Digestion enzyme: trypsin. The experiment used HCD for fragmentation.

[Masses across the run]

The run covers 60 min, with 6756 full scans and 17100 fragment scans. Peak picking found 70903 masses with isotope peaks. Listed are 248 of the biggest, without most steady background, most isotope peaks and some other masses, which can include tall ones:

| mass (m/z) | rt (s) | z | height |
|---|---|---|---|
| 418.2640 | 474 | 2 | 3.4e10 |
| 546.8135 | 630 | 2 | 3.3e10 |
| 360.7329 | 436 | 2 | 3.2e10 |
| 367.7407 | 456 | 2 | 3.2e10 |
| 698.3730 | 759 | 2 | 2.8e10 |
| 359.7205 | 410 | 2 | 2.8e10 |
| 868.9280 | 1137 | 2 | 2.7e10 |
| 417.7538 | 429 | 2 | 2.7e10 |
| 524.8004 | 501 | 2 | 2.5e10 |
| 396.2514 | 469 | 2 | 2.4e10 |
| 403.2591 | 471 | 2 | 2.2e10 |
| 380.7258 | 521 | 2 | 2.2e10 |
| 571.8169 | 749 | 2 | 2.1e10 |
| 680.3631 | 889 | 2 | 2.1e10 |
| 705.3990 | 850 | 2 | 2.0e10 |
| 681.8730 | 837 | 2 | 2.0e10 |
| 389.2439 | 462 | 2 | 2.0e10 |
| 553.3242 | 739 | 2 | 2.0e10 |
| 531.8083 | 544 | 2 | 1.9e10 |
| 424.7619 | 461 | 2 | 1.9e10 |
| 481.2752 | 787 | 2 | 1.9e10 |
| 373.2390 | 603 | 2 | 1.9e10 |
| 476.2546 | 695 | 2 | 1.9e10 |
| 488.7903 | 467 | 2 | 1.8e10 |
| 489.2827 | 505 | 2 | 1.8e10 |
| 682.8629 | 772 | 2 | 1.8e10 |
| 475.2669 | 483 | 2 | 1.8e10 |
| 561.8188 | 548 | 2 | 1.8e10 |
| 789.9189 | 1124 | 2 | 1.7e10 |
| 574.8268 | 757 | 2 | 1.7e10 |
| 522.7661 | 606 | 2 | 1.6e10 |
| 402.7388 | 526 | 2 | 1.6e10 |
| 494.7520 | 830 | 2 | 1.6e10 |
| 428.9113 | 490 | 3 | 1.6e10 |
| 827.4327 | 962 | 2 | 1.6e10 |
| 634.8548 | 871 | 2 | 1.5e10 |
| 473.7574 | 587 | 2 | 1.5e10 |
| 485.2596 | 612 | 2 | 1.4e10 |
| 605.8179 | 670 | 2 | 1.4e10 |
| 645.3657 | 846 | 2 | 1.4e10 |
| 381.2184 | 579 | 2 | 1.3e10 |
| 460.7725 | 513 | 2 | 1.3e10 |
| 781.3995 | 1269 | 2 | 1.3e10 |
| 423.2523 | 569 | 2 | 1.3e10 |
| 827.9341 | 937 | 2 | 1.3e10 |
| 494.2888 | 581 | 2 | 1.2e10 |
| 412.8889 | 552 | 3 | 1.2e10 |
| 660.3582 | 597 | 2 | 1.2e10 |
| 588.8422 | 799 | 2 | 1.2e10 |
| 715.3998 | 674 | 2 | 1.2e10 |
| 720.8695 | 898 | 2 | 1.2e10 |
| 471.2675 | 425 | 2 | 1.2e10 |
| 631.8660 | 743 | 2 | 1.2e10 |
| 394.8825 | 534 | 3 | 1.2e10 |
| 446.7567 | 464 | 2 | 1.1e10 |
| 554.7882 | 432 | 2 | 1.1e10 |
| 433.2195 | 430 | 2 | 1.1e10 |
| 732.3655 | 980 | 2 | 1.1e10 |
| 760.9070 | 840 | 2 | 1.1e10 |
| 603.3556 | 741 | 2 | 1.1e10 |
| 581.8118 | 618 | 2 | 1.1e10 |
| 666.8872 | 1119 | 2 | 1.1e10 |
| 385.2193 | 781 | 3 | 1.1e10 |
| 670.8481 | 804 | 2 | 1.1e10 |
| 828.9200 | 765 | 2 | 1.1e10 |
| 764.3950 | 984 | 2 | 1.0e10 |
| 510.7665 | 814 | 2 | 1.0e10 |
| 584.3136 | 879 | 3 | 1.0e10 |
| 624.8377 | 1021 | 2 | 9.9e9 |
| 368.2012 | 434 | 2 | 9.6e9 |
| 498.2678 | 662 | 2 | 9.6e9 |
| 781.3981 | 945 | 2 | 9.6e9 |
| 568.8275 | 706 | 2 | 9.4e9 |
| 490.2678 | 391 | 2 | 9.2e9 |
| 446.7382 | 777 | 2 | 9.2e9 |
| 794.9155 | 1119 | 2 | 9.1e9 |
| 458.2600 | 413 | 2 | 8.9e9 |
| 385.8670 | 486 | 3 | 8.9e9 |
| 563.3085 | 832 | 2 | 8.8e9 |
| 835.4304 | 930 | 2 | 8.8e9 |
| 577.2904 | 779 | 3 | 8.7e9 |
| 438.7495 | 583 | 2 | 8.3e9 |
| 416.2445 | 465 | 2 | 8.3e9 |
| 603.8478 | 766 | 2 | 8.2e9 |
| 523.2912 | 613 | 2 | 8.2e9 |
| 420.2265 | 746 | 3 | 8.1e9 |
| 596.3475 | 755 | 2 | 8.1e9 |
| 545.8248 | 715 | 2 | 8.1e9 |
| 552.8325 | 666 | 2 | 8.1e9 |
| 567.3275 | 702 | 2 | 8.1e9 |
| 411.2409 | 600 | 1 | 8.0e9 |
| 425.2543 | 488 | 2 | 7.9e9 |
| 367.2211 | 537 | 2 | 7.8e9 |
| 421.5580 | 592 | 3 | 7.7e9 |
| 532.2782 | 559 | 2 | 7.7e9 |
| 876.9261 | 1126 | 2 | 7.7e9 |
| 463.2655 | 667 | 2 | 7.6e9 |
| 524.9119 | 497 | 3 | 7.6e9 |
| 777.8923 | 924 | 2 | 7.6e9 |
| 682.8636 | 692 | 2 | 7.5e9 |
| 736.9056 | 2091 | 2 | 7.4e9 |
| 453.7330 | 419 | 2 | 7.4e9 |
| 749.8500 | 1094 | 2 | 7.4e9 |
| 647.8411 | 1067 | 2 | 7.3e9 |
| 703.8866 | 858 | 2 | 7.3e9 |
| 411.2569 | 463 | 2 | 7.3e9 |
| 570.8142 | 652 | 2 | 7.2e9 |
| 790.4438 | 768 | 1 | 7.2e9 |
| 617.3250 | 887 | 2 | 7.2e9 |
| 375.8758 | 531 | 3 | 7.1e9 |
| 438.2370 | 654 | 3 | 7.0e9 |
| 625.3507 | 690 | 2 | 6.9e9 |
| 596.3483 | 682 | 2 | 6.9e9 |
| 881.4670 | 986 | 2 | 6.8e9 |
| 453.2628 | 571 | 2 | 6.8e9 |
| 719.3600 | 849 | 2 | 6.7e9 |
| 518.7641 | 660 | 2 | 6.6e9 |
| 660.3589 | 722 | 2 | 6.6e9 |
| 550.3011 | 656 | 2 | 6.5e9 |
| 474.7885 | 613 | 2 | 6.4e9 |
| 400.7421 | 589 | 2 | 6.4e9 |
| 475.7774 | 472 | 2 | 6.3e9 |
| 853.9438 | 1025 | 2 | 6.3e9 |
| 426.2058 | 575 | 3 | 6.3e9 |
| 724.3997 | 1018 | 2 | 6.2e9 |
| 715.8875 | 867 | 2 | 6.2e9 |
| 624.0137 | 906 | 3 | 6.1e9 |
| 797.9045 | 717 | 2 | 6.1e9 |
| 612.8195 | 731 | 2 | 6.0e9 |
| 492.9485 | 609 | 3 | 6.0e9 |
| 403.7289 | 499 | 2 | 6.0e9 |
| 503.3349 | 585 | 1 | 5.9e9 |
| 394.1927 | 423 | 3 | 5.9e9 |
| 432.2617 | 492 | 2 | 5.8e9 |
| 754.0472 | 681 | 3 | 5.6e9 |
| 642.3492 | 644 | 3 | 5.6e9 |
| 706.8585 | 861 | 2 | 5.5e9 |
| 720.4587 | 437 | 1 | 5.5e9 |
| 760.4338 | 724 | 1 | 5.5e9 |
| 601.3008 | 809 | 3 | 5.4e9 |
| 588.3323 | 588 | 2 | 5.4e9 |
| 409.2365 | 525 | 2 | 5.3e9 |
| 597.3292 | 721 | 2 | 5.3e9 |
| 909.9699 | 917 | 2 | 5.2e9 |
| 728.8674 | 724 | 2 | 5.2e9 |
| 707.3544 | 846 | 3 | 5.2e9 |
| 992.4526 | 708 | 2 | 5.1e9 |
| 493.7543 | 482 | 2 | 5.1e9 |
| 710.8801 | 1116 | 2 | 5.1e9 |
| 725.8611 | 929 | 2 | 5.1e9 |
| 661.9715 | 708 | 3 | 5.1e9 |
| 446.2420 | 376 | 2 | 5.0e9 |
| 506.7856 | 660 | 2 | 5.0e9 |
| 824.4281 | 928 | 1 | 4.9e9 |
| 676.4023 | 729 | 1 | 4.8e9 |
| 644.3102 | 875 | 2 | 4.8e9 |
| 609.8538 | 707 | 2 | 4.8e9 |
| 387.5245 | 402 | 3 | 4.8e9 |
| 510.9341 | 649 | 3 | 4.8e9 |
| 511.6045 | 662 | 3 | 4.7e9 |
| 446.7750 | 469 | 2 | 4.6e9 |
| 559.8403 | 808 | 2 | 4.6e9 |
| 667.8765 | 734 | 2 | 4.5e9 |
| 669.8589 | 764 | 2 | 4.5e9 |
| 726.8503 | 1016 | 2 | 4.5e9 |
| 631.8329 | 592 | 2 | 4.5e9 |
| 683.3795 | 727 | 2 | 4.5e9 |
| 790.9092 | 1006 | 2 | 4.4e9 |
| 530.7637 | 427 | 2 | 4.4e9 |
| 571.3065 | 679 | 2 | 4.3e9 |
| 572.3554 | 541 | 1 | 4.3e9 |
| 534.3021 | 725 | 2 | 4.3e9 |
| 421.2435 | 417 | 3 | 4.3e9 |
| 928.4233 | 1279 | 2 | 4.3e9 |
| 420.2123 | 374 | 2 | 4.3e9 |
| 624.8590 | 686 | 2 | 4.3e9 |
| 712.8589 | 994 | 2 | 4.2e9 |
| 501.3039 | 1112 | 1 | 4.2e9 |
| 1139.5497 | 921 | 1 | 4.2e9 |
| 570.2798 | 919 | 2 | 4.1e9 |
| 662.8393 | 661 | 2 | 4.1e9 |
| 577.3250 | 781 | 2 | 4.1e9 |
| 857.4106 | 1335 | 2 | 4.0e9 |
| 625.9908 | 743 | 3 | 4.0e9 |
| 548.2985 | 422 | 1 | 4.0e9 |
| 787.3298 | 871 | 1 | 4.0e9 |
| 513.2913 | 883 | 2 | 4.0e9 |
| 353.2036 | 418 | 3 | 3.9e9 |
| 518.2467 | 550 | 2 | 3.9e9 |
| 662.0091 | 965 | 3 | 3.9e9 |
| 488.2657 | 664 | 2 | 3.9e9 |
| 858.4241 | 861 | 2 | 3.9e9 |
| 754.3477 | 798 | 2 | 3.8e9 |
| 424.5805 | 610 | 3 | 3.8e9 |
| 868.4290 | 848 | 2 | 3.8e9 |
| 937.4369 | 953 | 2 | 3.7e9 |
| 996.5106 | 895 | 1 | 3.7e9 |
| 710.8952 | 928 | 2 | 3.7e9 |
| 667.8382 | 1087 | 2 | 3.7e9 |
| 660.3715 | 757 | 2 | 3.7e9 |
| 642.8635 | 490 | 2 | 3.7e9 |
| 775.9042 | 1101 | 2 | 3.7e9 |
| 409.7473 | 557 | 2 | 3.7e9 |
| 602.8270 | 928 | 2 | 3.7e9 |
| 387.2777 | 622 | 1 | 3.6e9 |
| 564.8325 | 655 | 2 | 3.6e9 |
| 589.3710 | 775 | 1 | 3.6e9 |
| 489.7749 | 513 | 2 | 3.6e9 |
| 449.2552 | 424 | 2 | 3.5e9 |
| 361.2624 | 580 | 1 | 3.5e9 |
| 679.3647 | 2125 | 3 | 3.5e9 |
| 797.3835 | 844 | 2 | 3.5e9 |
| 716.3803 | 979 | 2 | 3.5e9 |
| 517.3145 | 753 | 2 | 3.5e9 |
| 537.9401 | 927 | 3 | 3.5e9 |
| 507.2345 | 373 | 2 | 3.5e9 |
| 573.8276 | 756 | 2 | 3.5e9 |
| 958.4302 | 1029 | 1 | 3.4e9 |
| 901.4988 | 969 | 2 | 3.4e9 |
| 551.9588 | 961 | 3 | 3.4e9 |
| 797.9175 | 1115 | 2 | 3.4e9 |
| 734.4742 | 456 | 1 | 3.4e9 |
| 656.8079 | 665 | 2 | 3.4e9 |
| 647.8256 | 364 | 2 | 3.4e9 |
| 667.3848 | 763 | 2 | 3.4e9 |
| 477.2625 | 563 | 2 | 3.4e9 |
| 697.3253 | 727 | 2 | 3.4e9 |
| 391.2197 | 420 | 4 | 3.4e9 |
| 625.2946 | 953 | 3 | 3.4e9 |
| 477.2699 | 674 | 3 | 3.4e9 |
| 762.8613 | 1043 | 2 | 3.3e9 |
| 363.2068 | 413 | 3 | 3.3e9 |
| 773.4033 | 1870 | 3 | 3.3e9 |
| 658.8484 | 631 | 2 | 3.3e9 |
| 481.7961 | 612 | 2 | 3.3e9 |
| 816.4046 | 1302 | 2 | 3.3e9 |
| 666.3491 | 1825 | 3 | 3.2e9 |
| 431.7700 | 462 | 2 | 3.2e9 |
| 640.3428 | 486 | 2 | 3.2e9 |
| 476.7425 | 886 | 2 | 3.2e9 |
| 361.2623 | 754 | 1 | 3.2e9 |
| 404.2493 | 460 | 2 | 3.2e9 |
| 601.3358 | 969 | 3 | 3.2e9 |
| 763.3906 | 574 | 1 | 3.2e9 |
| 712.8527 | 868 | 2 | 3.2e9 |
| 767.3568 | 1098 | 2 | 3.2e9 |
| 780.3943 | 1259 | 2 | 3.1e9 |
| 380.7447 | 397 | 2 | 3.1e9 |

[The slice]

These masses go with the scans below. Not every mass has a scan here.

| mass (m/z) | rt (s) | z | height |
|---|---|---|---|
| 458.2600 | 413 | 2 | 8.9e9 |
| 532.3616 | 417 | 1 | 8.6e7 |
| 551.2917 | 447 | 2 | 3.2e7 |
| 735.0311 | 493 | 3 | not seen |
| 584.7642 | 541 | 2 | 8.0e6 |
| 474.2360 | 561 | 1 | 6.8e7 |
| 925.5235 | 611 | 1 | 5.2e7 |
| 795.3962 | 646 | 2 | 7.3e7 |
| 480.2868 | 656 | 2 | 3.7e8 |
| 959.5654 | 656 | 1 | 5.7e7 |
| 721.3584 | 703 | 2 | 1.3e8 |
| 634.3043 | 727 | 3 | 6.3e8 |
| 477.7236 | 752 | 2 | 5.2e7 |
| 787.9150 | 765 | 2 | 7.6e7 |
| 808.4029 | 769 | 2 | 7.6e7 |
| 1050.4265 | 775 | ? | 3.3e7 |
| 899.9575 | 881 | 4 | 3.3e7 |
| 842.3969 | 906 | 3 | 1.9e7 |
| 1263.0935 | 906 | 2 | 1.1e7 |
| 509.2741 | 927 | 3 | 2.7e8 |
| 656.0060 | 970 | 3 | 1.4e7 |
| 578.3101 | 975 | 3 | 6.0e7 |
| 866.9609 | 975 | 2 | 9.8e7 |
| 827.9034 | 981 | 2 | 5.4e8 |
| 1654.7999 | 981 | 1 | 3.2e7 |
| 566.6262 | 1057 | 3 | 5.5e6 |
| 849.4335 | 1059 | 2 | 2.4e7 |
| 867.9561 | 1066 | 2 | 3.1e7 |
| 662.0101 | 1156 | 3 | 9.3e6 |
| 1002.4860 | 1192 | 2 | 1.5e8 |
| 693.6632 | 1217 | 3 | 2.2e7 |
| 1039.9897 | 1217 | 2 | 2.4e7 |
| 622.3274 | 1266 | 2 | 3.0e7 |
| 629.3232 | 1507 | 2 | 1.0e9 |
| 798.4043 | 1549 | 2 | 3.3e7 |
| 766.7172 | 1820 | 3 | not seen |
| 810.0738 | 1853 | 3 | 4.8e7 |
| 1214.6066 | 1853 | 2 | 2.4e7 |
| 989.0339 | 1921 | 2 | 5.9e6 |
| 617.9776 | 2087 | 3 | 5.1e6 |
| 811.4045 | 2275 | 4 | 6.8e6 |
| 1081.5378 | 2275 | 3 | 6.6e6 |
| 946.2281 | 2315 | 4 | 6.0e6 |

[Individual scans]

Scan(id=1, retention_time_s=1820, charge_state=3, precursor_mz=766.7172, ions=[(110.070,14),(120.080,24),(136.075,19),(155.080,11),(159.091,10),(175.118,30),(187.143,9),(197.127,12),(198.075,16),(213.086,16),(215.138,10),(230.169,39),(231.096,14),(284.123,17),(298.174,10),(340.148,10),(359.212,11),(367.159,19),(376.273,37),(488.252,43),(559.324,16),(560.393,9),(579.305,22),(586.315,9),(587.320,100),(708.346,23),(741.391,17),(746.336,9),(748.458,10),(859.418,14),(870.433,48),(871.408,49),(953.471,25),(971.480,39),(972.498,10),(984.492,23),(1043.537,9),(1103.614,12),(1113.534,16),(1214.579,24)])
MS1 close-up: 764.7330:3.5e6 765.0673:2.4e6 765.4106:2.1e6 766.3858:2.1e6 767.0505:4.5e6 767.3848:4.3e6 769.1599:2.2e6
Peptide: [TMT6plex]-EEVPGETITEIYETTTTR
Probability: 99%
Other contenders: n/a
Peak identities:
- 175.12: y1
- 579.31: y5
- 708.35: y6
- 871.41: y7
- 984.49: y8
- 1113.53: y9
- 1214.58: y10
- 359.21: b1
- 488.25: b2
- 587.32: b3
- 741.39: b5
- 870.43: b6
- 971.48: b7
- 953.47: b7-H2O
- 559.32: a3
- 155.08: int(PG)
- 187.14: int(TI-CO)
- 197.13: int(VP)
- 213.09: int(ET-H2O)
- 215.14: int(TI)
- 231.10: int(ET)
- 284.12: int(PGE)
- 136.08: Imm-Y
- 230.17: tag ion

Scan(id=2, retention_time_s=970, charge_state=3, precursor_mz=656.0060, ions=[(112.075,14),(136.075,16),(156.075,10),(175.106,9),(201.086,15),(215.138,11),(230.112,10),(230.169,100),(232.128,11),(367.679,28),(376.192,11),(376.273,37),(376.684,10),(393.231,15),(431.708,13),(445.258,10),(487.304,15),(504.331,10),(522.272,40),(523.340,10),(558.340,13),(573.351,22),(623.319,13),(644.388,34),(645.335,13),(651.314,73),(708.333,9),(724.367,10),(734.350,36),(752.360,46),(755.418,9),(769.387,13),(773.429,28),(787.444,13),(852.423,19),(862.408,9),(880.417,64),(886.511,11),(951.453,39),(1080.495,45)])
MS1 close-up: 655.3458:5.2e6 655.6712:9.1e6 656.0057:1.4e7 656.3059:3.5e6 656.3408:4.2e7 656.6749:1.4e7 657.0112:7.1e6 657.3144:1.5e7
Peptide: [TMT6plex]-YEETQAELEAS[Dehydrated]QK[TMT6plex]
Probability: 90%
Other contenders: n/a
Peak identities:
- 376.27: y1
- 504.33: y2
- 573.35: y3
- 644.39: y4
- 773.43: y5
- 886.51: y6
- 393.23: b1
- 522.27: b2
- 651.31: b3
- 752.36: b4
- 880.42: b5
- 951.45: b6
- 1080.50: b7
- 487.30: y2-NH3
- 755.42: y5-H2O
- 734.35: b4-H2O
- 862.41: b5-H2O
- 623.32: a3
- 724.37: a4
- 852.42: a5
- 201.09: int(AE)
- 230.11: int(TQ)
- 136.08: Imm-Y
- 230.17: tag ion

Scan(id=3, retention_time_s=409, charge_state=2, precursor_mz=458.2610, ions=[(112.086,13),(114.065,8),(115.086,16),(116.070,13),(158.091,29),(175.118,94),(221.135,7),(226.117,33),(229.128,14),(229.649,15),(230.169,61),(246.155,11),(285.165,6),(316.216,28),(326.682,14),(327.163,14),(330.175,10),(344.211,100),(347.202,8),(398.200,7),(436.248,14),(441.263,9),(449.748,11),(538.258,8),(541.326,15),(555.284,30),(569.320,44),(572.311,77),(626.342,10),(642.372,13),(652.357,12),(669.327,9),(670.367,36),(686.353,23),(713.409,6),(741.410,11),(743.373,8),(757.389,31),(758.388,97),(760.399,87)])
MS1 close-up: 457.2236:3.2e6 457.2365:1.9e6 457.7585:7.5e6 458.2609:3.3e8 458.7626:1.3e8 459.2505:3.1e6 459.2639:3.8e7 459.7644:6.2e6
Peptide: not identified

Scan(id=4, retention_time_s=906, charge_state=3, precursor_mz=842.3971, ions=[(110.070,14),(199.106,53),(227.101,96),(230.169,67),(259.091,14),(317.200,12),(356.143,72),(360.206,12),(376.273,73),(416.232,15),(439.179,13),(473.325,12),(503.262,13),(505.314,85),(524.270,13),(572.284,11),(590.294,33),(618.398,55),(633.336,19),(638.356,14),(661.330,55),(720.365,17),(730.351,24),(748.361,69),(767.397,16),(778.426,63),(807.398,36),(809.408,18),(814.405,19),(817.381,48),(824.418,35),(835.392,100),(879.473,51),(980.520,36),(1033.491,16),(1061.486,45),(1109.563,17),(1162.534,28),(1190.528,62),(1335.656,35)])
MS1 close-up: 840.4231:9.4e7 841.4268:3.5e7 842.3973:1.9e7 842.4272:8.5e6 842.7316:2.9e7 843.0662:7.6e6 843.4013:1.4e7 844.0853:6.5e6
Peptide: [TMT6plex]-GESSASSPEEPEETTC[Carbamidomethyl]LEK[TMT6plex]
Probability: 99%
Other contenders: n/a
Peak identities:
- 376.27: y1
- 505.31: y2
- 618.40: y3
- 778.43: y4
- 879.47: y5
- 980.52: y6
- 1109.56: y7
- 1335.66: y9
- 416.23: b2
- 503.26: b3
- 590.29: b4
- 661.33: b5
- 748.36: b6
- 835.39: b7
- 1061.49: b9
- 1190.53: b10
- 572.28: b4-H2O
- 730.35: b6-H2O
- 817.38: b7-H2O
- 633.34: a5
- 720.37: a6
- 807.40: a7
- 1033.49: a9
- 1162.53: a10
- 199.11: int(PE-CO)
- 227.10: int(PE)
- 259.09: int(EE)
- 356.14: int(PEE)
- 230.17: tag ion

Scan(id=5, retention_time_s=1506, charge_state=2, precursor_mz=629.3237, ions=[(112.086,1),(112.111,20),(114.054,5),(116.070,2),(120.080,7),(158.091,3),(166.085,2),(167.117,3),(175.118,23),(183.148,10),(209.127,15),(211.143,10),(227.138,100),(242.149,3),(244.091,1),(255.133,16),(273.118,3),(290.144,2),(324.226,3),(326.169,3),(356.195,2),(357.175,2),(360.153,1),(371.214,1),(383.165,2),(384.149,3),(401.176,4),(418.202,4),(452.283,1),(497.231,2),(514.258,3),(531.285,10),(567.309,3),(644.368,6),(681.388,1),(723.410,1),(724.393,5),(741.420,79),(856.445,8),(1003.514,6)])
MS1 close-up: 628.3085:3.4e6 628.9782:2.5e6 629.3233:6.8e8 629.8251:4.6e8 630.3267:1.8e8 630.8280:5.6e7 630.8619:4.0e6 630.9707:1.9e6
Peptide: no confident match

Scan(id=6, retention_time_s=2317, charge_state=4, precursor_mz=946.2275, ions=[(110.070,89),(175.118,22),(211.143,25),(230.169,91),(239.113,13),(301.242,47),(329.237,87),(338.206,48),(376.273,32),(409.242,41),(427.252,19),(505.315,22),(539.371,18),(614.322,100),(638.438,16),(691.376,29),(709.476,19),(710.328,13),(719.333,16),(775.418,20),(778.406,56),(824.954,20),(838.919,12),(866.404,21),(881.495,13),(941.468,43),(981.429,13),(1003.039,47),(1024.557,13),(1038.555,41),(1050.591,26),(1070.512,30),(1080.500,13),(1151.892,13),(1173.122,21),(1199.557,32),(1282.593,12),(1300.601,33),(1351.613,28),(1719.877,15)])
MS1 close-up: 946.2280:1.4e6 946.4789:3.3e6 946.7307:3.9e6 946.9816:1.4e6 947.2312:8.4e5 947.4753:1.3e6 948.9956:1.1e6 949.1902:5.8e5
Peptide: [TMT6plex]-VPLVAPEDLRDDVIENAPTAHTEEYSGEEK[TMT6plex]
Probability: 99%
Other contenders: n/a
Peak identities:
- 376.27: y1
- 505.32: y2
- 691.38: y4
- 778.41: y5
- 941.47: y6
- 1070.51: y7
- 1199.56: y8
- 1300.60: y9
- 719.33: y10++
- 1151.89: y29+++
- 329.24: b1
- 539.37: b3
- 638.44: b4
- 709.48: b5
- 1050.59: b8
- 775.42: b12++
- 824.95: b13++
- 881.50: b14++
- 1003.04: b16++
- 1038.56: b17++
- 1173.12: b20++
- 1282.59: y9-H2O
- 710.33: y10-H2O++
- 301.24: a1
- 211.14: int(PL)
- 239.11: int(HT)
- 110.07: Imm-H
- 230.17: tag ion

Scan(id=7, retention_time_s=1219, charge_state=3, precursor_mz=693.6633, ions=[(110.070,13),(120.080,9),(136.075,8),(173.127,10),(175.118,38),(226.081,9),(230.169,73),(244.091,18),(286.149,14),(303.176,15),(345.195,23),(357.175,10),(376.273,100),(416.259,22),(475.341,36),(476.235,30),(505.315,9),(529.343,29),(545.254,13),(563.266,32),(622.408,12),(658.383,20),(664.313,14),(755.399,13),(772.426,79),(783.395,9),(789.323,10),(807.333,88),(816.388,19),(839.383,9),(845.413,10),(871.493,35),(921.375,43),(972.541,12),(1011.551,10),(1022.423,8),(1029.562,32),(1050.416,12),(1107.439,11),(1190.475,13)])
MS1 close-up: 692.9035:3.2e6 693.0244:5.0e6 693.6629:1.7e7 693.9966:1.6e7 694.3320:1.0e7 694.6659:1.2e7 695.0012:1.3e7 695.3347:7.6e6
Peptide: [TMT6plex]-DMSEDNEGTVNELLQR
Probability: 99%
Other contenders: n/a
Peak identities:
- 175.12: y1
- 303.18: y2
- 416.26: y3
- 529.34: y4
- 658.38: y5
- 772.43: y6
- 871.49: y7
- 972.54: y8
- 1029.56: y9
- 345.20: b1
- 476.24: b2
- 563.27: b3
- 807.33: b5
- 921.38: b6
- 1050.42: b7
- 1107.44: b8
- 286.15: y2-NH3
- 755.40: y6-NH3
- 1011.55: y9-H2O
- 545.25: b3-H2O
- 789.32: b5-H2O
- 1190.48: b9-H2O
- 1022.42: a7
- 226.08: int(NE-H2O)
- 244.09: int(NE)
- 357.18: int(NEL)
- 230.17: tag ion

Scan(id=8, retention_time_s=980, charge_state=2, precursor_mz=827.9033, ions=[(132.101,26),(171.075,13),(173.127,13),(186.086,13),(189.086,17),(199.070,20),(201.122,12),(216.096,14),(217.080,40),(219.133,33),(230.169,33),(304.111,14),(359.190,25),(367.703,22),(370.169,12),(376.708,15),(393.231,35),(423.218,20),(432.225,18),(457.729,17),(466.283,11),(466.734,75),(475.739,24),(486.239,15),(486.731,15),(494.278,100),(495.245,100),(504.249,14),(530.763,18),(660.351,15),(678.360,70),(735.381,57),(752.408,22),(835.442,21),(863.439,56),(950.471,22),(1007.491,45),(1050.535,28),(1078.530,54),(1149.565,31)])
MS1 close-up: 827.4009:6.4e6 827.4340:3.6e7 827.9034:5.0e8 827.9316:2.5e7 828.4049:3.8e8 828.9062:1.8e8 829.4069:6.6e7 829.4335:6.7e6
Peptide: [TMT6plex]-YTPSGQSGAAASESL
Probability: 99%
Other contenders: n/a
Peak identities:
- 132.10: y1
- 219.13: y2
- 393.23: b1
- 494.28: b2
- 678.36: b4
- 735.38: b5
- 863.44: b6
- 950.47: b7
- 1007.49: b8
- 1078.53: b9
- 1149.57: b10
- 201.12: y2-H2O
- 660.35: b4-H2O
- 466.28: a2
- 835.44: a6
- 1050.54: a9
- 186.09: int(GQ)
- 189.09: int(SE-CO)
- 199.07: int(SE-H2O)
- 216.10: int(QS)
- 217.08: int(SE)
- 304.11: int(SES)
- 370.17: int(PSGQ)
- 230.17: tag ion

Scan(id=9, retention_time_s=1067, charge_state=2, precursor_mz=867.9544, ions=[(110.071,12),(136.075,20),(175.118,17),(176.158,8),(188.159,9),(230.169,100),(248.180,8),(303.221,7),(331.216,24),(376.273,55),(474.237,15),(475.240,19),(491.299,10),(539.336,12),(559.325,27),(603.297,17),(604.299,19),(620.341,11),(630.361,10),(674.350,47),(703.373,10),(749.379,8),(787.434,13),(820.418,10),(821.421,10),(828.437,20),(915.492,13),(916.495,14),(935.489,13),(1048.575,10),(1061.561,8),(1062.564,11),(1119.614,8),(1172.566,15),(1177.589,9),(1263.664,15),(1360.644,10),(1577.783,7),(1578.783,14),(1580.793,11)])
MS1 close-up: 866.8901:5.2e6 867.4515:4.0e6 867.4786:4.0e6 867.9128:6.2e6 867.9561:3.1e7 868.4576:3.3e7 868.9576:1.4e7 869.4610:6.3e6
Peptide: [TMT6plex]-TLDDLQAEEDK[TMT6plex]
Probability: 99%
Other contenders: n/a
Peak identities:
- 376.27: y1
- 491.30: y2
- 620.34: y3
- 749.38: y4
- 820.42: y5
- 1061.56: y7
- 331.22: b1
- 559.33: b3
- 674.35: b4
- 787.43: b5
- 915.49: b6
- 303.22: a1
- 230.17: tag ion
- 821.42: y5 isotope
- 916.50: b6 isotope

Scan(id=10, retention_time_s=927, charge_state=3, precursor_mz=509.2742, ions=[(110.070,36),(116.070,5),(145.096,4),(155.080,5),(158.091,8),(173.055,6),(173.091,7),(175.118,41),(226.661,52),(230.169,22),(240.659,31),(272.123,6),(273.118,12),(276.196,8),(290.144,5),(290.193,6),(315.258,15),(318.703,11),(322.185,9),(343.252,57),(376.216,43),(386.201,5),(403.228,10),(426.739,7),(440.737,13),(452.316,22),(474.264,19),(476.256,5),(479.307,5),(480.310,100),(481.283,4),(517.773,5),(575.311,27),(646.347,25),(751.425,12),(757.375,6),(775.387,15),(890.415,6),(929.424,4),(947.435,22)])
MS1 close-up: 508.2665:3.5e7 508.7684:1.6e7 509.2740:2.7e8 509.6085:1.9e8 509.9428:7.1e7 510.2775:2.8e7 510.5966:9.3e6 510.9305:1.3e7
Peptide: [TMT6plex]-LHVGDEATALDR
Probability: 99%
Other contenders: n/a
Peak identities:
- 175.12: y1
- 290.14: y2
- 403.23: y3
- 474.26: y4
- 575.31: y5
- 646.35: y6
- 775.39: y7
- 890.42: y8
- 947.44: y9
- 343.25: b1
- 480.31: b2
- 240.66: b2++
- 290.19: b3++
- 318.70: b4++
- 751.43: b5
- 376.22: b5++
- 440.74: b6++
- 476.26: b7++
- 158.09: y1-NH3
- 273.12: y2-NH3
- 386.20: y3-NH3
- 757.38: y7-H2O
- 929.42: y9-H2O
- 517.77: b8-H2O++
- 315.26: a1
- 452.32: a2
- 145.10: int(AT-CO)
- 155.08: int(AT-H2O)
- 173.06: int(GD)
- 173.09: int(AT)
- 272.12: int(VGD)
- 110.07: Imm-H
- 230.17: tag ion

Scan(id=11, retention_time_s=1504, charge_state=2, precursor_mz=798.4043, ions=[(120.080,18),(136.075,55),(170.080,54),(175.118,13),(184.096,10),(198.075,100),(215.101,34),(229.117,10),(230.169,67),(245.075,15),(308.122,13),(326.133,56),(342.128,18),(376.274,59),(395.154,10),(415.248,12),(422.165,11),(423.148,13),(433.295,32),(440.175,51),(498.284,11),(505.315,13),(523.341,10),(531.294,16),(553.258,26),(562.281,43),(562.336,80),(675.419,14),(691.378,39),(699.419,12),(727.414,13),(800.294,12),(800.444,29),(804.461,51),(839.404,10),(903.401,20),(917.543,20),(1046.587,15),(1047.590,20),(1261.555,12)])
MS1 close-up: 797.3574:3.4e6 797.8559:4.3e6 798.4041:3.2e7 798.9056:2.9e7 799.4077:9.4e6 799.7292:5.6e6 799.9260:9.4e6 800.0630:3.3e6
Peptide: unidentified

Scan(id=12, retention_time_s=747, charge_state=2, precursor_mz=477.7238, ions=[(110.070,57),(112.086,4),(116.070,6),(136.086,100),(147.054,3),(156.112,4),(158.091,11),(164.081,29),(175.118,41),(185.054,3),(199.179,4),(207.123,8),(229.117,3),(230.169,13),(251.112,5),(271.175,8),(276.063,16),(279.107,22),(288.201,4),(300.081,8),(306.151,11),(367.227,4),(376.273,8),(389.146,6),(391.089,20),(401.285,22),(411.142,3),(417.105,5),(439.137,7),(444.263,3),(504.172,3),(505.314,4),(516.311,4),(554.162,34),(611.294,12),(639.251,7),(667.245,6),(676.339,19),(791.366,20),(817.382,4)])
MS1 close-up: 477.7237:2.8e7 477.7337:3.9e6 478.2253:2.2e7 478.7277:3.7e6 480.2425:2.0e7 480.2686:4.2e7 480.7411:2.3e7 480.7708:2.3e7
Peptide: unidentified

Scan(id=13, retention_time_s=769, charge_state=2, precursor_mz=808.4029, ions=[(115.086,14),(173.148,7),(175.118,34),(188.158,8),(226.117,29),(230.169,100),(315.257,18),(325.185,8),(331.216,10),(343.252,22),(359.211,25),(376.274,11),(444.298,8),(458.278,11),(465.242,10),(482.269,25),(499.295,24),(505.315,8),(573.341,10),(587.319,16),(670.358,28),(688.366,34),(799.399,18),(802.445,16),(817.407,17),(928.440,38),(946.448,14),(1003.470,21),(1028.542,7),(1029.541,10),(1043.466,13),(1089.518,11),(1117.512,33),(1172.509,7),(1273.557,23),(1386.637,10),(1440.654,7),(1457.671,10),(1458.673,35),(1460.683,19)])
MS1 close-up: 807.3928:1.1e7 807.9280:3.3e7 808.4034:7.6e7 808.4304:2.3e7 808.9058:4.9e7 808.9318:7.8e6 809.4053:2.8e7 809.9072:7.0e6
Peptide: [TMT6plex]-LTEDEEGNPQVR
Probability: 99%
Other contenders: n/a
Peak identities:
- 175.12: y1
- 499.30: y4
- 670.36: y6
- 799.40: y7
- 928.44: y8
- 1043.47: y9
- 1172.51: y10
- 1273.56: y11
- 343.25: b1
- 444.30: b2
- 573.34: b3
- 688.37: b4
- 817.41: b5
- 946.45: b6
- 1003.47: b7
- 1117.51: b8
- 482.27: y4-NH3
- 315.26: a1
- 1089.52: a8
- 226.12: int(PQ)
- 325.19: int(PQV)
- 230.17: tag ion

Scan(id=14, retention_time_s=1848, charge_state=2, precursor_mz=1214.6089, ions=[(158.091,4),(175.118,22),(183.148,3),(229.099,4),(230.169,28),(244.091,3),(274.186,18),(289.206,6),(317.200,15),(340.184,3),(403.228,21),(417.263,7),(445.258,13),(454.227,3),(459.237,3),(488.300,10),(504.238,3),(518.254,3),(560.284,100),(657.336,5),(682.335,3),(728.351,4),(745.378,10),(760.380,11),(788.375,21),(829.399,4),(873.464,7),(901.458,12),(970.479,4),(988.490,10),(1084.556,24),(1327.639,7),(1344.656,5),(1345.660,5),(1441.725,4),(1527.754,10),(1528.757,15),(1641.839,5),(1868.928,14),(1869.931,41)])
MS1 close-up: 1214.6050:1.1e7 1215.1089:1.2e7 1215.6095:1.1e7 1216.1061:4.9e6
Peptide: [TMT6plex]-SQDPMISINEPLENLDEVR
Probability: 99%
Other contenders: n/a
Peak identities:
- 175.12: y1
- 274.19: y2
- 403.23: y3
- 518.25: y4
- 745.38: y6
- 1084.56: y9
- 1327.64: y11
- 1527.75: y13
- 1868.93: y16
- 317.20: b1
- 445.26: b2
- 560.28: b3
- 657.34: b4
- 788.38: b5
- 901.46: b6
- 988.49: b7
- 1344.66: b10
- 158.09: y1-NH3
- 728.35: y6-NH3
- 970.48: b7-H2O
- 289.21: a1
- 417.26: a2
- 760.38: a5
- 873.46: a6
- 229.10: int(PM)
- 244.09: int(QD)
- 340.18: int(EPL)
- 454.23: int(INEP)
- 682.34: int(PLENLD)
- 230.17: tag ion
- 1345.66: b10 isotope
- 1528.76: y13 isotope

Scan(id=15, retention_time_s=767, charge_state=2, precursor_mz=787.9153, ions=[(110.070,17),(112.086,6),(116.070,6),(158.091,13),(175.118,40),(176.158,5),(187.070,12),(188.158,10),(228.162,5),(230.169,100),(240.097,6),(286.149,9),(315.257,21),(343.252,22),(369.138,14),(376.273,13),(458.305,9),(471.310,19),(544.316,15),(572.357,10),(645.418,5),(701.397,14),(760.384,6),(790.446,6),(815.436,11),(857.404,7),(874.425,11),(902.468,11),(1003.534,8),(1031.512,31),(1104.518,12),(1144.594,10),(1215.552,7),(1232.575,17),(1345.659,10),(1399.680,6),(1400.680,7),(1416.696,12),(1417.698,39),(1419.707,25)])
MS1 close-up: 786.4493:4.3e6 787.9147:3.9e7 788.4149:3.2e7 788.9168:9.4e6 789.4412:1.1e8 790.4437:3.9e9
Peptide: [TMT6plex]-LQTENSELQQR
Probability: 99%
Other contenders: n/a
Peak identities:
- 175.12: y1
- 544.32: y4
- 760.38: y6
- 874.43: y7
- 1104.52: y9
- 1232.58: y10
- 343.25: b1
- 471.31: b2
- 572.36: b3
- 701.40: b4
- 815.44: b5
- 902.47: b6
- 1031.51: b7
- 1144.59: b8
- 158.09: y1-NH3
- 286.15: y2-NH3
- 857.40: y7-NH3
- 1215.55: y10-NH3
- 315.26: a1
- 112.09: Imm-R-NH3
- 230.17: tag ion

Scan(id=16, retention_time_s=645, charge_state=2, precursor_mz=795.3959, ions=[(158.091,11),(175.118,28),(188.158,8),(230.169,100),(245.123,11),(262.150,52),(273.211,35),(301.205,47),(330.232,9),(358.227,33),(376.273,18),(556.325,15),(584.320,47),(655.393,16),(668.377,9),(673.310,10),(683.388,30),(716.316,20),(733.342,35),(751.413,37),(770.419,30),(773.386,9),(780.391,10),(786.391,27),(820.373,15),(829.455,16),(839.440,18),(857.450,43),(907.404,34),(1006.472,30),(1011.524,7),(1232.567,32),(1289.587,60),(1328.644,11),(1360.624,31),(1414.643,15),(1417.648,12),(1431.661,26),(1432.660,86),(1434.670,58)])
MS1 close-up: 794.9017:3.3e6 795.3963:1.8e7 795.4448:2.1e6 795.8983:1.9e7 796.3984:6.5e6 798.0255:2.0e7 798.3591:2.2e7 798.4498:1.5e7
Peptide: [TMT6plex]-AGPEVSSPGTSESR
Probability: 99%
Other contenders: n/a
Peak identities:
- 175.12: y1
- 262.15: y2
- 733.34: y7
- 820.37: y8
- 907.40: y9
- 1006.47: y10
- 1232.57: y12
- 1289.59: y13
- 301.21: b1
- 358.23: b2
- 584.32: b4
- 683.39: b5
- 770.42: b6
- 857.45: b7
- 1011.52: b9
- 1328.64: b12
- 158.09: y1-NH3
- 245.12: y2-NH3
- 716.32: y7-NH3
- 839.44: b7-H2O
- 273.21: a1
- 330.23: a2
- 556.33: a4
- 655.39: a5
- 829.46: a7
- 786.39: prec-H2O++
- 230.17: tag ion

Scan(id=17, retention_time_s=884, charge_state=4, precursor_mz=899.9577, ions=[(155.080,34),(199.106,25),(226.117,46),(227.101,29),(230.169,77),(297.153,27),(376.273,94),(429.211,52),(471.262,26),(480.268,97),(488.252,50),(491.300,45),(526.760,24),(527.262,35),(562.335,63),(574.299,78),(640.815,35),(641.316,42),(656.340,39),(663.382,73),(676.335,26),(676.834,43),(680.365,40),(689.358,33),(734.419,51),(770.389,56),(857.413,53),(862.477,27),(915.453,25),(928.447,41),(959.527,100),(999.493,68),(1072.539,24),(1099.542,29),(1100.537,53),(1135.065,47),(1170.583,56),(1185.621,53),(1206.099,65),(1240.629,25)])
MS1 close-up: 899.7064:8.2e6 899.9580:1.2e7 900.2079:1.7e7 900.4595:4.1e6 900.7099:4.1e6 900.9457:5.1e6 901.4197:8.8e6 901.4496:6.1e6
Peptide: [TMT6plex]-EEPASGGAATPAAADK[TMT6plex]DEAAAAPEPGAATADK[TMT6plex] isolated at M+1
Probability: 99%
Other contenders: n/a
Peak identities:
- 376.27: y1
- 491.30: y2
- 562.34: y3
- 663.38: y4
- 734.42: y5
- 862.48: y7
- 959.53: y8
- 480.27: y8++
- 1185.62: y10
- 488.25: b2
- 656.34: b4
- 857.41: b7
- 928.45: b8
- 999.49: b9
- 1100.54: b10
- 1099.54: b19++
- 1135.07: b20++
- 1170.58: b21++
- 1206.10: b22++
- 471.26: y8-H2O++
- 1072.54: a10
- 155.08: int(PG)
- 199.11: int(TP)
- 226.12: int(PGA)
- 227.10: int(EP)
- 297.15: int(PGAA)
- 230.17: tag ion

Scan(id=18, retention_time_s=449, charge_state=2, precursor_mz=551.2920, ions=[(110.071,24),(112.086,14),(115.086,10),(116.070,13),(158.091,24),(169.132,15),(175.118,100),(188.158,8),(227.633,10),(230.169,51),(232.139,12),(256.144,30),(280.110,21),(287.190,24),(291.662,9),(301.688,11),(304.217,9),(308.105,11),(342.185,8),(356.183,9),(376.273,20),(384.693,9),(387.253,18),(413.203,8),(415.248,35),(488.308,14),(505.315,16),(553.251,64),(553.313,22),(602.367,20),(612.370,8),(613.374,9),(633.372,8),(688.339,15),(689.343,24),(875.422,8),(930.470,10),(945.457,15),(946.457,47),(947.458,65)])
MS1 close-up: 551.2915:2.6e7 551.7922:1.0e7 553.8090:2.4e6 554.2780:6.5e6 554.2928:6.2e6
Peptide: [TMT6plex]-GQPVGSGDR
Probability: 90%
Other contenders: n/a
Peak identities:
- 175.12: y1
- 287.19: b1
- 415.25: b2
- 158.09: y1-NH3
- 387.25: a2
- 112.09: Imm-R-NH3
- 230.17: tag ion

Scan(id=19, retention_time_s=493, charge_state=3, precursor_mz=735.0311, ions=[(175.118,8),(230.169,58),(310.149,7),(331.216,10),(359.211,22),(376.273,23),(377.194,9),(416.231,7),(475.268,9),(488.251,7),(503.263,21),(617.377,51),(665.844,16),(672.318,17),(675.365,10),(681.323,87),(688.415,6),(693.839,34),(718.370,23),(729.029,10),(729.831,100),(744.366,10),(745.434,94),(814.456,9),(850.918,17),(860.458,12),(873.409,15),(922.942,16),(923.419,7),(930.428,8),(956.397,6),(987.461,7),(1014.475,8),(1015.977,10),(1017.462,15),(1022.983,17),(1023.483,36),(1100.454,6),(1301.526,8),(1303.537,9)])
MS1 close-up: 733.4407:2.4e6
Peptide: [TMT6plex]-EGSP[Oxidation]GAEGSP[Oxidation]GRDGAP[Oxidation]GAK[TMT6plex]
Probability: 70%
Other contenders: another sequence or form, probability 30%
Peak identities:
- 376.27: y1
- 617.38: y4
- 688.42: y5
- 745.43: y6
- 860.46: y7
- 665.84: y12++
- 850.92: y16++
- 922.94: y18++
- 359.21: b1
- 416.23: b2
- 503.26: b3
- 744.37: b6
- 873.41: b7
- 930.43: b8
- 1017.46: b9
- 672.32: b12++
- 729.83: b13++
- 331.22: a1
- 475.27: a3
- 729.03: prec-H2O+++
- 230.17: tag ion

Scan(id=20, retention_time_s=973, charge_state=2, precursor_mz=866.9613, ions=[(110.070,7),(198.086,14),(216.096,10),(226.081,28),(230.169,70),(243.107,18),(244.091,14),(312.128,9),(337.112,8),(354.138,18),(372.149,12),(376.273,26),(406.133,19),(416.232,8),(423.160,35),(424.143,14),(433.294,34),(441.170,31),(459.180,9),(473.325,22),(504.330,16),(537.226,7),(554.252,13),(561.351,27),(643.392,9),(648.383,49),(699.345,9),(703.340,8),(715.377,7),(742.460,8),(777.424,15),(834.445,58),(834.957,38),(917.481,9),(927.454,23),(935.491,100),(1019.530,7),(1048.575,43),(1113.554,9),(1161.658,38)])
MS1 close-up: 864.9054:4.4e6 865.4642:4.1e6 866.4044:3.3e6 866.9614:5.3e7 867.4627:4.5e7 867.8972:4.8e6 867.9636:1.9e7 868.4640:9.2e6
Peptide: [TMT6plex]-GEGPELDVSM[Oxidation]PK[TMT6plex]
Probability: 90%
Other contenders: n/a
Peak identities:
- 376.27: y1
- 473.33: y2
- 416.23: b2
- 699.35: b5
- 927.45: b7
- 1113.55: b9
- 643.39: y4-CH4SO
- 742.46: y5-CH4SO
- 834.96: prec-CH4SO++
- 230.17: tag ion

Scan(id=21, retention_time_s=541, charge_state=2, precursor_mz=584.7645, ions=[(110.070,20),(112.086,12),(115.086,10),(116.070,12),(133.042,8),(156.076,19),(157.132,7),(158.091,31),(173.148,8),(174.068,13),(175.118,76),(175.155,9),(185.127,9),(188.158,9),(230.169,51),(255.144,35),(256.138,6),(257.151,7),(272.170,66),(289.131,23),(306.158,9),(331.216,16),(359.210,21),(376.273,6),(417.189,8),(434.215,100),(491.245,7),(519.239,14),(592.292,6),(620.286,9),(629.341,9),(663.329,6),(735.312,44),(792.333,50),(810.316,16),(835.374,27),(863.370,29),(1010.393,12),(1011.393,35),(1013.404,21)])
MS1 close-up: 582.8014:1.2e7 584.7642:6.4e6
Peptide: [TMT6plex]-EC[Carbamidomethyl]TDGAMR
Probability: 99%
Other contenders: n/a
Peak identities:
- 175.12: y1
- 306.16: y2
- 434.22: y4
- 810.32: y7
- 359.21: b1
- 519.24: b2
- 620.29: b3
- 735.31: b4
- 792.33: b5
- 863.37: b6
- 158.09: y1-NH3
- 289.13: y2-NH3
- 417.19: y4-NH3
- 331.22: a1
- 491.25: a2
- 592.29: a3
- 835.37: a6
- 112.09: Imm-R-NH3
- 133.04: Imm-C(cam)
- 230.17: tag ion

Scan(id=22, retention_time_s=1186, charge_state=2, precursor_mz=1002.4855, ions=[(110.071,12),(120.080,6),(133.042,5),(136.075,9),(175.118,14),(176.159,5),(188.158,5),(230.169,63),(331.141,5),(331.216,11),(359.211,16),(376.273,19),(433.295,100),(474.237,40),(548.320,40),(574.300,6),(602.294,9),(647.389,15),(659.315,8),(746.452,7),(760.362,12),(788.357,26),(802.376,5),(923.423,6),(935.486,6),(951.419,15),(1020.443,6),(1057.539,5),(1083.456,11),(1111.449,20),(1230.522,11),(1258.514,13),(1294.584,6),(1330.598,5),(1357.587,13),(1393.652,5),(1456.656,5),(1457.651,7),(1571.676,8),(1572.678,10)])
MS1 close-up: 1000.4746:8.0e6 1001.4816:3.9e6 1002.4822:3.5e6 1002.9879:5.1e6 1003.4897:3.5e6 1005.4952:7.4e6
Peptide: [TMT6plex]-EDQGEYC[Carbamidomethyl]FVVDGK[TMT6plex]
Probability: 99%
Other contenders: n/a
Peak identities:
- 376.27: y1
- 433.30: y2
- 548.32: y3
- 647.39: y4
- 746.45: y5
- 359.21: b1
- 474.24: b2
- 602.29: b3
- 659.32: b4
- 788.36: b5
- 951.42: b6
- 1111.45: b7
- 1258.51: b8
- 1357.59: b9
- 1456.66: b10
- 1571.68: b11
- 331.22: a1
- 574.30: a3
- 760.36: a5
- 923.42: a6
- 1083.46: a7
- 1230.52: a8
- 120.08: Imm-F
- 133.04: Imm-C(cam)
- 136.08: Imm-Y
- 230.17: tag ion
- 1457.65: b10 isotope
- 1572.68: b11 isotope

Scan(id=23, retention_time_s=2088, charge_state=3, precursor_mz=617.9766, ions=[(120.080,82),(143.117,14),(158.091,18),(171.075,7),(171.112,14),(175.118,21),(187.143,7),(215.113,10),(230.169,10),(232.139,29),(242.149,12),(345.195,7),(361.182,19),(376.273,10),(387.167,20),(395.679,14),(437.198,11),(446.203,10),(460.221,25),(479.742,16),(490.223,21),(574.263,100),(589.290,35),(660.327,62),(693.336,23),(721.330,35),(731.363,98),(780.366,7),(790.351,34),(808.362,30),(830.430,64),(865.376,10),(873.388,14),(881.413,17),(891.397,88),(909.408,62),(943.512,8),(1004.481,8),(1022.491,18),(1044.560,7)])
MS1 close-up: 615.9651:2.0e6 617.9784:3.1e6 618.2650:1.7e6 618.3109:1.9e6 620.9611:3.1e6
Peptide: [TMT6plex]-DDNFSTIVAAVEEGR
Probability: 99%
Other contenders: n/a
Peak identities:
- 175.12: y1
- 232.14: y2
- 361.18: y3
- 490.22: y4
- 589.29: y5
- 660.33: y6
- 731.36: y7
- 830.43: y8
- 943.51: y9
- 1044.56: y10
- 345.20: b1
- 460.22: b2
- 574.26: b3
- 721.33: b4
- 808.36: b5
- 909.41: b6
- 1022.49: b7
- 158.09: y1-NH3
- 215.11: y2-NH3
- 790.35: b5-H2O
- 891.40: b6-H2O
- 1004.48: b7-H2O
- 693.34: a4
- 780.37: a5
- 881.41: a6
- 143.12: int(VA-CO)
- 171.11: int(VA)
- 242.15: int(VAA)
- 120.08: Imm-F
- 230.17: tag ion

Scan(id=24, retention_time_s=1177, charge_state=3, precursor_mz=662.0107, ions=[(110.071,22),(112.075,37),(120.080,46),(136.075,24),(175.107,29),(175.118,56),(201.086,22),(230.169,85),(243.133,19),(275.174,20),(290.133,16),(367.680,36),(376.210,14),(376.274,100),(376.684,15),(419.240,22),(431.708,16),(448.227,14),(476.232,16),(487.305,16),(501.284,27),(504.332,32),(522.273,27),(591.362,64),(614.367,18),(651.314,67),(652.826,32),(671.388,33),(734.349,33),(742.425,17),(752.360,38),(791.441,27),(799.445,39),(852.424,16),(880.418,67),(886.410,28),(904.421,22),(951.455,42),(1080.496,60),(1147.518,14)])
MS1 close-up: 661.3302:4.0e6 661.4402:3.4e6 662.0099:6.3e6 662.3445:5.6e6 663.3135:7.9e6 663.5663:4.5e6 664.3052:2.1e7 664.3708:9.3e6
Relative to scan 2, this peptide measures about 18.01 Da heavier. Shared peaks include scan 2's b2, b3, b4, b5, b6, b7, y1 and y2. Moved by the same mass: that scan's y3 to 591.36, y5 to 791.44.
Peptide: [TMT6plex]-YEETQAELEASQK[TMT6plex]
Probability: 99%
Other contenders: n/a
Peak identities:
- 376.27: y1
- 504.33: y2
- 591.36: y3
- 791.44: y5
- 522.27: b2
- 651.31: b3
- 752.36: b4
- 880.42: b5
- 951.46: b6
- 1080.50: b7
- 487.31: y2-NH3
- 734.35: b4-H2O
- 852.42: a5
- 201.09: int(AE)
- 243.13: int(EL)
- 136.08: Imm-Y
- 230.17: tag ion

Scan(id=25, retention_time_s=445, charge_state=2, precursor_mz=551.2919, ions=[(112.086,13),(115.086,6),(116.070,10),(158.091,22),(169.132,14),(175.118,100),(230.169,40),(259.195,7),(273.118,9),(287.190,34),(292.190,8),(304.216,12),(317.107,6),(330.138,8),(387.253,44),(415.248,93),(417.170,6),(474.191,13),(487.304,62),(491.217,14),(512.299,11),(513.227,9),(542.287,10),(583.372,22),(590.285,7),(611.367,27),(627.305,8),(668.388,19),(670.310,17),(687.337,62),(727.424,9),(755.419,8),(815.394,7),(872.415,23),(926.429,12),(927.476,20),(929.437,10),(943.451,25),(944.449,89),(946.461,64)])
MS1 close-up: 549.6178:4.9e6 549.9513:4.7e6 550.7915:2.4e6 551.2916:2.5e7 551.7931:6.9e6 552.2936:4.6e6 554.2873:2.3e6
Same precursor as scan 18 and at about the same time. Shared peaks include scan 18's b1, b2 and y1.
Peptide: [TMT6plex]-GQPVGSGDR
Probability: 99%
Other contenders: n/a
Peak identities:
- 175.12: y1
- 491.22: y5
- 590.29: y6
- 687.34: y7
- 815.39: y8
- 287.19: b1
- 415.25: b2
- 512.30: b3
- 611.37: b4
- 668.39: b5
- 755.42: b6
- 158.09: y1-NH3
- 273.12: y2-NH3
- 330.14: y3-NH3
- 417.17: y4-NH3
- 474.19: y5-NH3
- 670.31: y7-NH3
- 259.20: a1
- 387.25: a2
- 583.37: a4
- 727.42: a6
- 542.29: prec-H2O++
- 317.11: int(GSGD)
- 513.23: int(PVGSGD)
- 112.09: Imm-R-NH3
- 230.17: tag ion

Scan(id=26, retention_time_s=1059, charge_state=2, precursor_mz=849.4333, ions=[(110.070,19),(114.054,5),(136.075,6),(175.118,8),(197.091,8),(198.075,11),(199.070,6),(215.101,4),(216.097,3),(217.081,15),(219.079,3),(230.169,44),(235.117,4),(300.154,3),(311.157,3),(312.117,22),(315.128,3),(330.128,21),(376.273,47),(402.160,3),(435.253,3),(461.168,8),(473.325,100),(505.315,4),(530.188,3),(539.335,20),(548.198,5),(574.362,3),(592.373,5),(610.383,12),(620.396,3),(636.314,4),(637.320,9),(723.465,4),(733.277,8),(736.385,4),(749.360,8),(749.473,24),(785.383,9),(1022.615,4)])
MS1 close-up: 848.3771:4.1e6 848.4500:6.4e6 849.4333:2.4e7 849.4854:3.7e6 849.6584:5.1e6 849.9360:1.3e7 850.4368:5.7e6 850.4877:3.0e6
Peptide: [Acetyl]-ATDMSQGELIHPK[TMT6plex]
Probability: 99%
Other contenders: n/a
Peak identities:
- 376.27: y1
- 473.33: y2
- 610.38: y3
- 723.47: y4
- 1022.62: y7
- 114.05: b1
- 215.10: b2
- 330.13: b3
- 461.17: b4
- 548.20: b5
- 733.28: b7
- 592.37: y3-H2O
- 197.09: b2-H2O
- 312.12: b3-H2O
- 530.19: b5-H2O
- 199.07: int(TD-H2O)
- 216.10: int(SQ)
- 217.08: int(TD)
- 219.08: int(MS)
- 235.12: int(HP)
- 300.15: int(GEL)
- 315.13: int(QGE)
- 402.16: int(SQGE)
- 110.07: Imm-H
- 230.17: tag ion

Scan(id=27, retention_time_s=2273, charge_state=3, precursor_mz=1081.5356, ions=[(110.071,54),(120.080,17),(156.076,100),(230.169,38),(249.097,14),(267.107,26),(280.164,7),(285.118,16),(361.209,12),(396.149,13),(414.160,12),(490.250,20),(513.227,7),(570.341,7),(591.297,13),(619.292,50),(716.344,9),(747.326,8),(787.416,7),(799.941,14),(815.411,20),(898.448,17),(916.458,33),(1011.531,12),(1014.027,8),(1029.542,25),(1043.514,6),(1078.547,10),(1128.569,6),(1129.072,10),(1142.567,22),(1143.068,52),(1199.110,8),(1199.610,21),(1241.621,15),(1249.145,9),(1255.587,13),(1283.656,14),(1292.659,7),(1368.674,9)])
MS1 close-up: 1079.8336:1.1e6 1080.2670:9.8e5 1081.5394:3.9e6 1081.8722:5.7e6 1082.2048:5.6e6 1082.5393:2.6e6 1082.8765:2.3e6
Peptide: [TMT6plex]-MEEPVTIPDK[TMT6plex]PNSEEEIVSFVEEH
Probability: 99%
Other contenders: n/a
Peak identities:
- 156.08: y1
- 285.12: y2
- 414.16: y3
- 513.23: y4
- 747.33: y6
- 361.21: b1
- 490.25: b2
- 619.29: b3
- 716.34: b4
- 815.41: b5
- 916.46: b6
- 1029.54: b7
- 1241.62: b9
- 799.94: b10++
- 1142.57: b16++
- 1199.11: b17++
- 267.11: y2-H2O
- 396.15: y3-H2O
- 1368.67: y22-NH3++
- 898.45: b6-H2O
- 1011.53: b7-H2O
- 1283.66: b19-NH3++
- 591.30: a3
- 787.42: a5
- 570.34: int(PDK[TMT6plex])
- 110.07: Imm-H
- 120.08: Imm-F
- 230.17: tag ion
- 1143.07: b16++ isotope
- 1199.61: b17++ isotope

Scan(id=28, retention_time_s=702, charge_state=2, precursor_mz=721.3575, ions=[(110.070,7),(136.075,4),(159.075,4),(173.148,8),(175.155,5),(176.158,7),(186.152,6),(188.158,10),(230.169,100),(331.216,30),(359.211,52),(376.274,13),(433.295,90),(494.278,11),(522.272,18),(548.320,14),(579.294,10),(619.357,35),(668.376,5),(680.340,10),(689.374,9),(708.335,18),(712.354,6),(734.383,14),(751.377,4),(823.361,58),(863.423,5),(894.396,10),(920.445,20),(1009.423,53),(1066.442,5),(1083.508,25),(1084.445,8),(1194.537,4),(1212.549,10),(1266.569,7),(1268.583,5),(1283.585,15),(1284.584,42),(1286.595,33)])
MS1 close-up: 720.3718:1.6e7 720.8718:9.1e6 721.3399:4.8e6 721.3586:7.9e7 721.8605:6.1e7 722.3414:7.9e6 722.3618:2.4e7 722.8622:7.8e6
Peptide: [TMT6plex]-EYGEDAN[Deamidated]GK[TMT6plex]
Probability: 99%
Other contenders: n/a
Peak identities:
- 376.27: y1
- 433.30: y2
- 548.32: y3
- 619.36: y4
- 734.38: y5
- 863.42: y6
- 920.45: y7
- 1083.51: y8
- 359.21: b1
- 522.27: b2
- 579.29: b3
- 708.34: b4
- 823.36: b5
- 894.40: b6
- 1009.42: b7
- 1066.44: b8
- 331.22: a1
- 494.28: a2
- 680.34: a4
- 712.35: prec-H2O++
- 136.08: Imm-Y
- 230.17: tag ion

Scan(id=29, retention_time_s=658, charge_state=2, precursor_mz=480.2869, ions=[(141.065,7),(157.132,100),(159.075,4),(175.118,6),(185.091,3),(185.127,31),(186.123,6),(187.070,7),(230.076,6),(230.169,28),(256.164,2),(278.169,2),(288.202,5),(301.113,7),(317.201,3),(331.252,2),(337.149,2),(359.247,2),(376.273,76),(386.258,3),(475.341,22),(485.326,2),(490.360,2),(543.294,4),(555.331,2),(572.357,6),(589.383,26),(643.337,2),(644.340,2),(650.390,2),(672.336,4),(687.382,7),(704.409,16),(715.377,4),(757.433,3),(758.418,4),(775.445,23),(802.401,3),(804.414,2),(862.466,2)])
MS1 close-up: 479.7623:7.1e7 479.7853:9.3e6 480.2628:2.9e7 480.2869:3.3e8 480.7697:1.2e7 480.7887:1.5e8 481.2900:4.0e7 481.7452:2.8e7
Peptide: AIADNVK[TMT6plex]
Probability: 99%
Other contenders: n/a
Peak identities:
- 376.27: y1
- 475.34: y2
- 589.38: y3
- 704.41: y4
- 775.45: y5
- 185.13: b2
- 256.16: b3
- 359.25: y1-NH3
- 572.36: y3-NH3
- 687.38: y4-NH3
- 757.43: y5-H2O
- 758.42: y5-NH3
- 157.13: a2
- 159.08: int(AD-CO)
- 187.07: int(AD)
- 230.08: int(DN)
- 301.11: int(ADN)
- 230.17: tag ion

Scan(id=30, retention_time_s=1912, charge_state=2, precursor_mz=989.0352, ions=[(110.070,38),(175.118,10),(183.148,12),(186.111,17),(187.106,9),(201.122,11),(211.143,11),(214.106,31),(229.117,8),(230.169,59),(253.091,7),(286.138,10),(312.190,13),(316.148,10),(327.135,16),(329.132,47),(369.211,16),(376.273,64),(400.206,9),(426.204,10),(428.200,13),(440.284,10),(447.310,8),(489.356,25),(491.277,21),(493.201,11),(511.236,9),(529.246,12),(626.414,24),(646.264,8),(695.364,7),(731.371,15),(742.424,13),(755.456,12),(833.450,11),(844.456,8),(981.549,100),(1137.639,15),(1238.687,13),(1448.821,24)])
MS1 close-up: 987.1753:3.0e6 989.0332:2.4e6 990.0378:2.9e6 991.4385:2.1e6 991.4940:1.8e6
Peptide: [TMT6plex]-ISEGDLIAEVETDK[TMT6plex]
Probability: 60%
Other contenders: [TMT6plex]-FLEVDEYPEHIK[TMT6plex], probability 15%; another sequence or form, probability 25%
The fragments do not clearly separate these candidates.
Peak identities (top candidate):
- 376.27: y1
- 731.37: b5
- 844.46: b6
- 1238.69: b10-H2O
- 230.17: tag ion

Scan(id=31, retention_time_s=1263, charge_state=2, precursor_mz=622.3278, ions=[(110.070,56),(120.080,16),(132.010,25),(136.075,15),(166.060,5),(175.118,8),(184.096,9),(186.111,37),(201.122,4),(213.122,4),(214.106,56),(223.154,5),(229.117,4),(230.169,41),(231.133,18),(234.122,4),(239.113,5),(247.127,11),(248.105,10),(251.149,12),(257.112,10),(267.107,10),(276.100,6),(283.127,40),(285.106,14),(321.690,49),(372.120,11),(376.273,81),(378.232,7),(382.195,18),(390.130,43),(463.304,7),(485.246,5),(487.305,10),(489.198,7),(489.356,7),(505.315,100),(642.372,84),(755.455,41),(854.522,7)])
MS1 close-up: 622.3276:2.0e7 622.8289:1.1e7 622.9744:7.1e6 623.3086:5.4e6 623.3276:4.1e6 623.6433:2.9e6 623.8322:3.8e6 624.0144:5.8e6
Peptide: unidentified

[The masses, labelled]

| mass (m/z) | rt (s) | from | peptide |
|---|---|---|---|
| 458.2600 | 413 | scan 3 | no label |
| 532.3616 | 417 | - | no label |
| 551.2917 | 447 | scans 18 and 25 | [TMT6plex]-GQPVGSGDR |
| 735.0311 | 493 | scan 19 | [TMT6plex]-EGSP[Oxidation]GAEGSP[Oxidation]GRDGAP[Oxidation]GAK[TMT6plex] (uncertain) |
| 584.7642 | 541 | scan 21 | [TMT6plex]-EC[Carbamidomethyl]TDGAMR |
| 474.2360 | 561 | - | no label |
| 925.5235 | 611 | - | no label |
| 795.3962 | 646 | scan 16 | [TMT6plex]-AGPEVSSPGTSESR |
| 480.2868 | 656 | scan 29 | AIADNVK[TMT6plex] |
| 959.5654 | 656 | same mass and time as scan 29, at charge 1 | AIADNVK[TMT6plex] |
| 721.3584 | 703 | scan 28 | [TMT6plex]-EYGEDAN[Deamidated]GK[TMT6plex] |
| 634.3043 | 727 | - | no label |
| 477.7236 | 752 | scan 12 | no label |
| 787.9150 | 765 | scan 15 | [TMT6plex]-LQTENSELQQR |
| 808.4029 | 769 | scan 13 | [TMT6plex]-LTEDEEGNPQVR |
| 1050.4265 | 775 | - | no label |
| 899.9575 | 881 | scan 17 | [TMT6plex]-EEPASGGAATPAAADK[TMT6plex]DEAAAAPEPGAATADK[TMT6plex] isolated at M+1 |
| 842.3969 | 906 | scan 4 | [TMT6plex]-GESSASSPEEPEETTC[Carbamidomethyl]LEK[TMT6plex] |
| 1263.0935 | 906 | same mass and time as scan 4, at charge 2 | [TMT6plex]-GESSASSPEEPEETTC[Carbamidomethyl]LEK[TMT6plex] |
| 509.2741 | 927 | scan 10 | [TMT6plex]-LHVGDEATALDR |
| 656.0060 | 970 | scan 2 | [TMT6plex]-YEETQAELEAS[Dehydrated]QK[TMT6plex] |
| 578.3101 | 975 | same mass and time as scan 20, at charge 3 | [TMT6plex]-GEGPELDVSM[Oxidation]PK[TMT6plex] |
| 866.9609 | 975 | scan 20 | [TMT6plex]-GEGPELDVSM[Oxidation]PK[TMT6plex] |
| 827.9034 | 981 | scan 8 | [TMT6plex]-YTPSGQSGAAASESL |
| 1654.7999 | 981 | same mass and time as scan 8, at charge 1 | [TMT6plex]-YTPSGQSGAAASESL |
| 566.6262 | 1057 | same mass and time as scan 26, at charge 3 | [Acetyl]-ATDMSQGELIHPK[TMT6plex] |
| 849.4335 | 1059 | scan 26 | [Acetyl]-ATDMSQGELIHPK[TMT6plex] |
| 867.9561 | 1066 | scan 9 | [TMT6plex]-TLDDLQAEEDK[TMT6plex] |
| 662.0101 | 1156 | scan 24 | [TMT6plex]-YEETQAELEASQK[TMT6plex] |
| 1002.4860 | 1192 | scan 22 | [TMT6plex]-EDQGEYC[Carbamidomethyl]FVVDGK[TMT6plex] |
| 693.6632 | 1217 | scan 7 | [TMT6plex]-DMSEDNEGTVNELLQR |
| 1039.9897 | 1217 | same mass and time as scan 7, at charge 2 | [TMT6plex]-DMSEDNEGTVNELLQR |
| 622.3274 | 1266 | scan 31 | no label |
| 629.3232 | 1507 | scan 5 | no label |
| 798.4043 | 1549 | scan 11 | no label |
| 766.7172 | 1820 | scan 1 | [TMT6plex]-EEVPGETITEIYETTTTR |
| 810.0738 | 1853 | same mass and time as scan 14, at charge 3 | [TMT6plex]-SQDPMISINEPLENLDEVR |
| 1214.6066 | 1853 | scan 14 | [TMT6plex]-SQDPMISINEPLENLDEVR |
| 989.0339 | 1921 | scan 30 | [TMT6plex]-ISEGDLIAEVETDK[TMT6plex] (uncertain) |
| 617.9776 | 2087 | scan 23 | [TMT6plex]-DDNFSTIVAAVEEGR |
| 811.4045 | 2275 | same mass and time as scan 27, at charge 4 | [TMT6plex]-MEEPVTIPDK[TMT6plex]PNSEEEIVSFVEEH |
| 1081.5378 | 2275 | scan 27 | [TMT6plex]-MEEPVTIPDK[TMT6plex]PNSEEEIVSFVEEH |
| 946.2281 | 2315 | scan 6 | [TMT6plex]-VPLVAPEDLRDDVIENAPTAHTEEYSGEEK[TMT6plex] |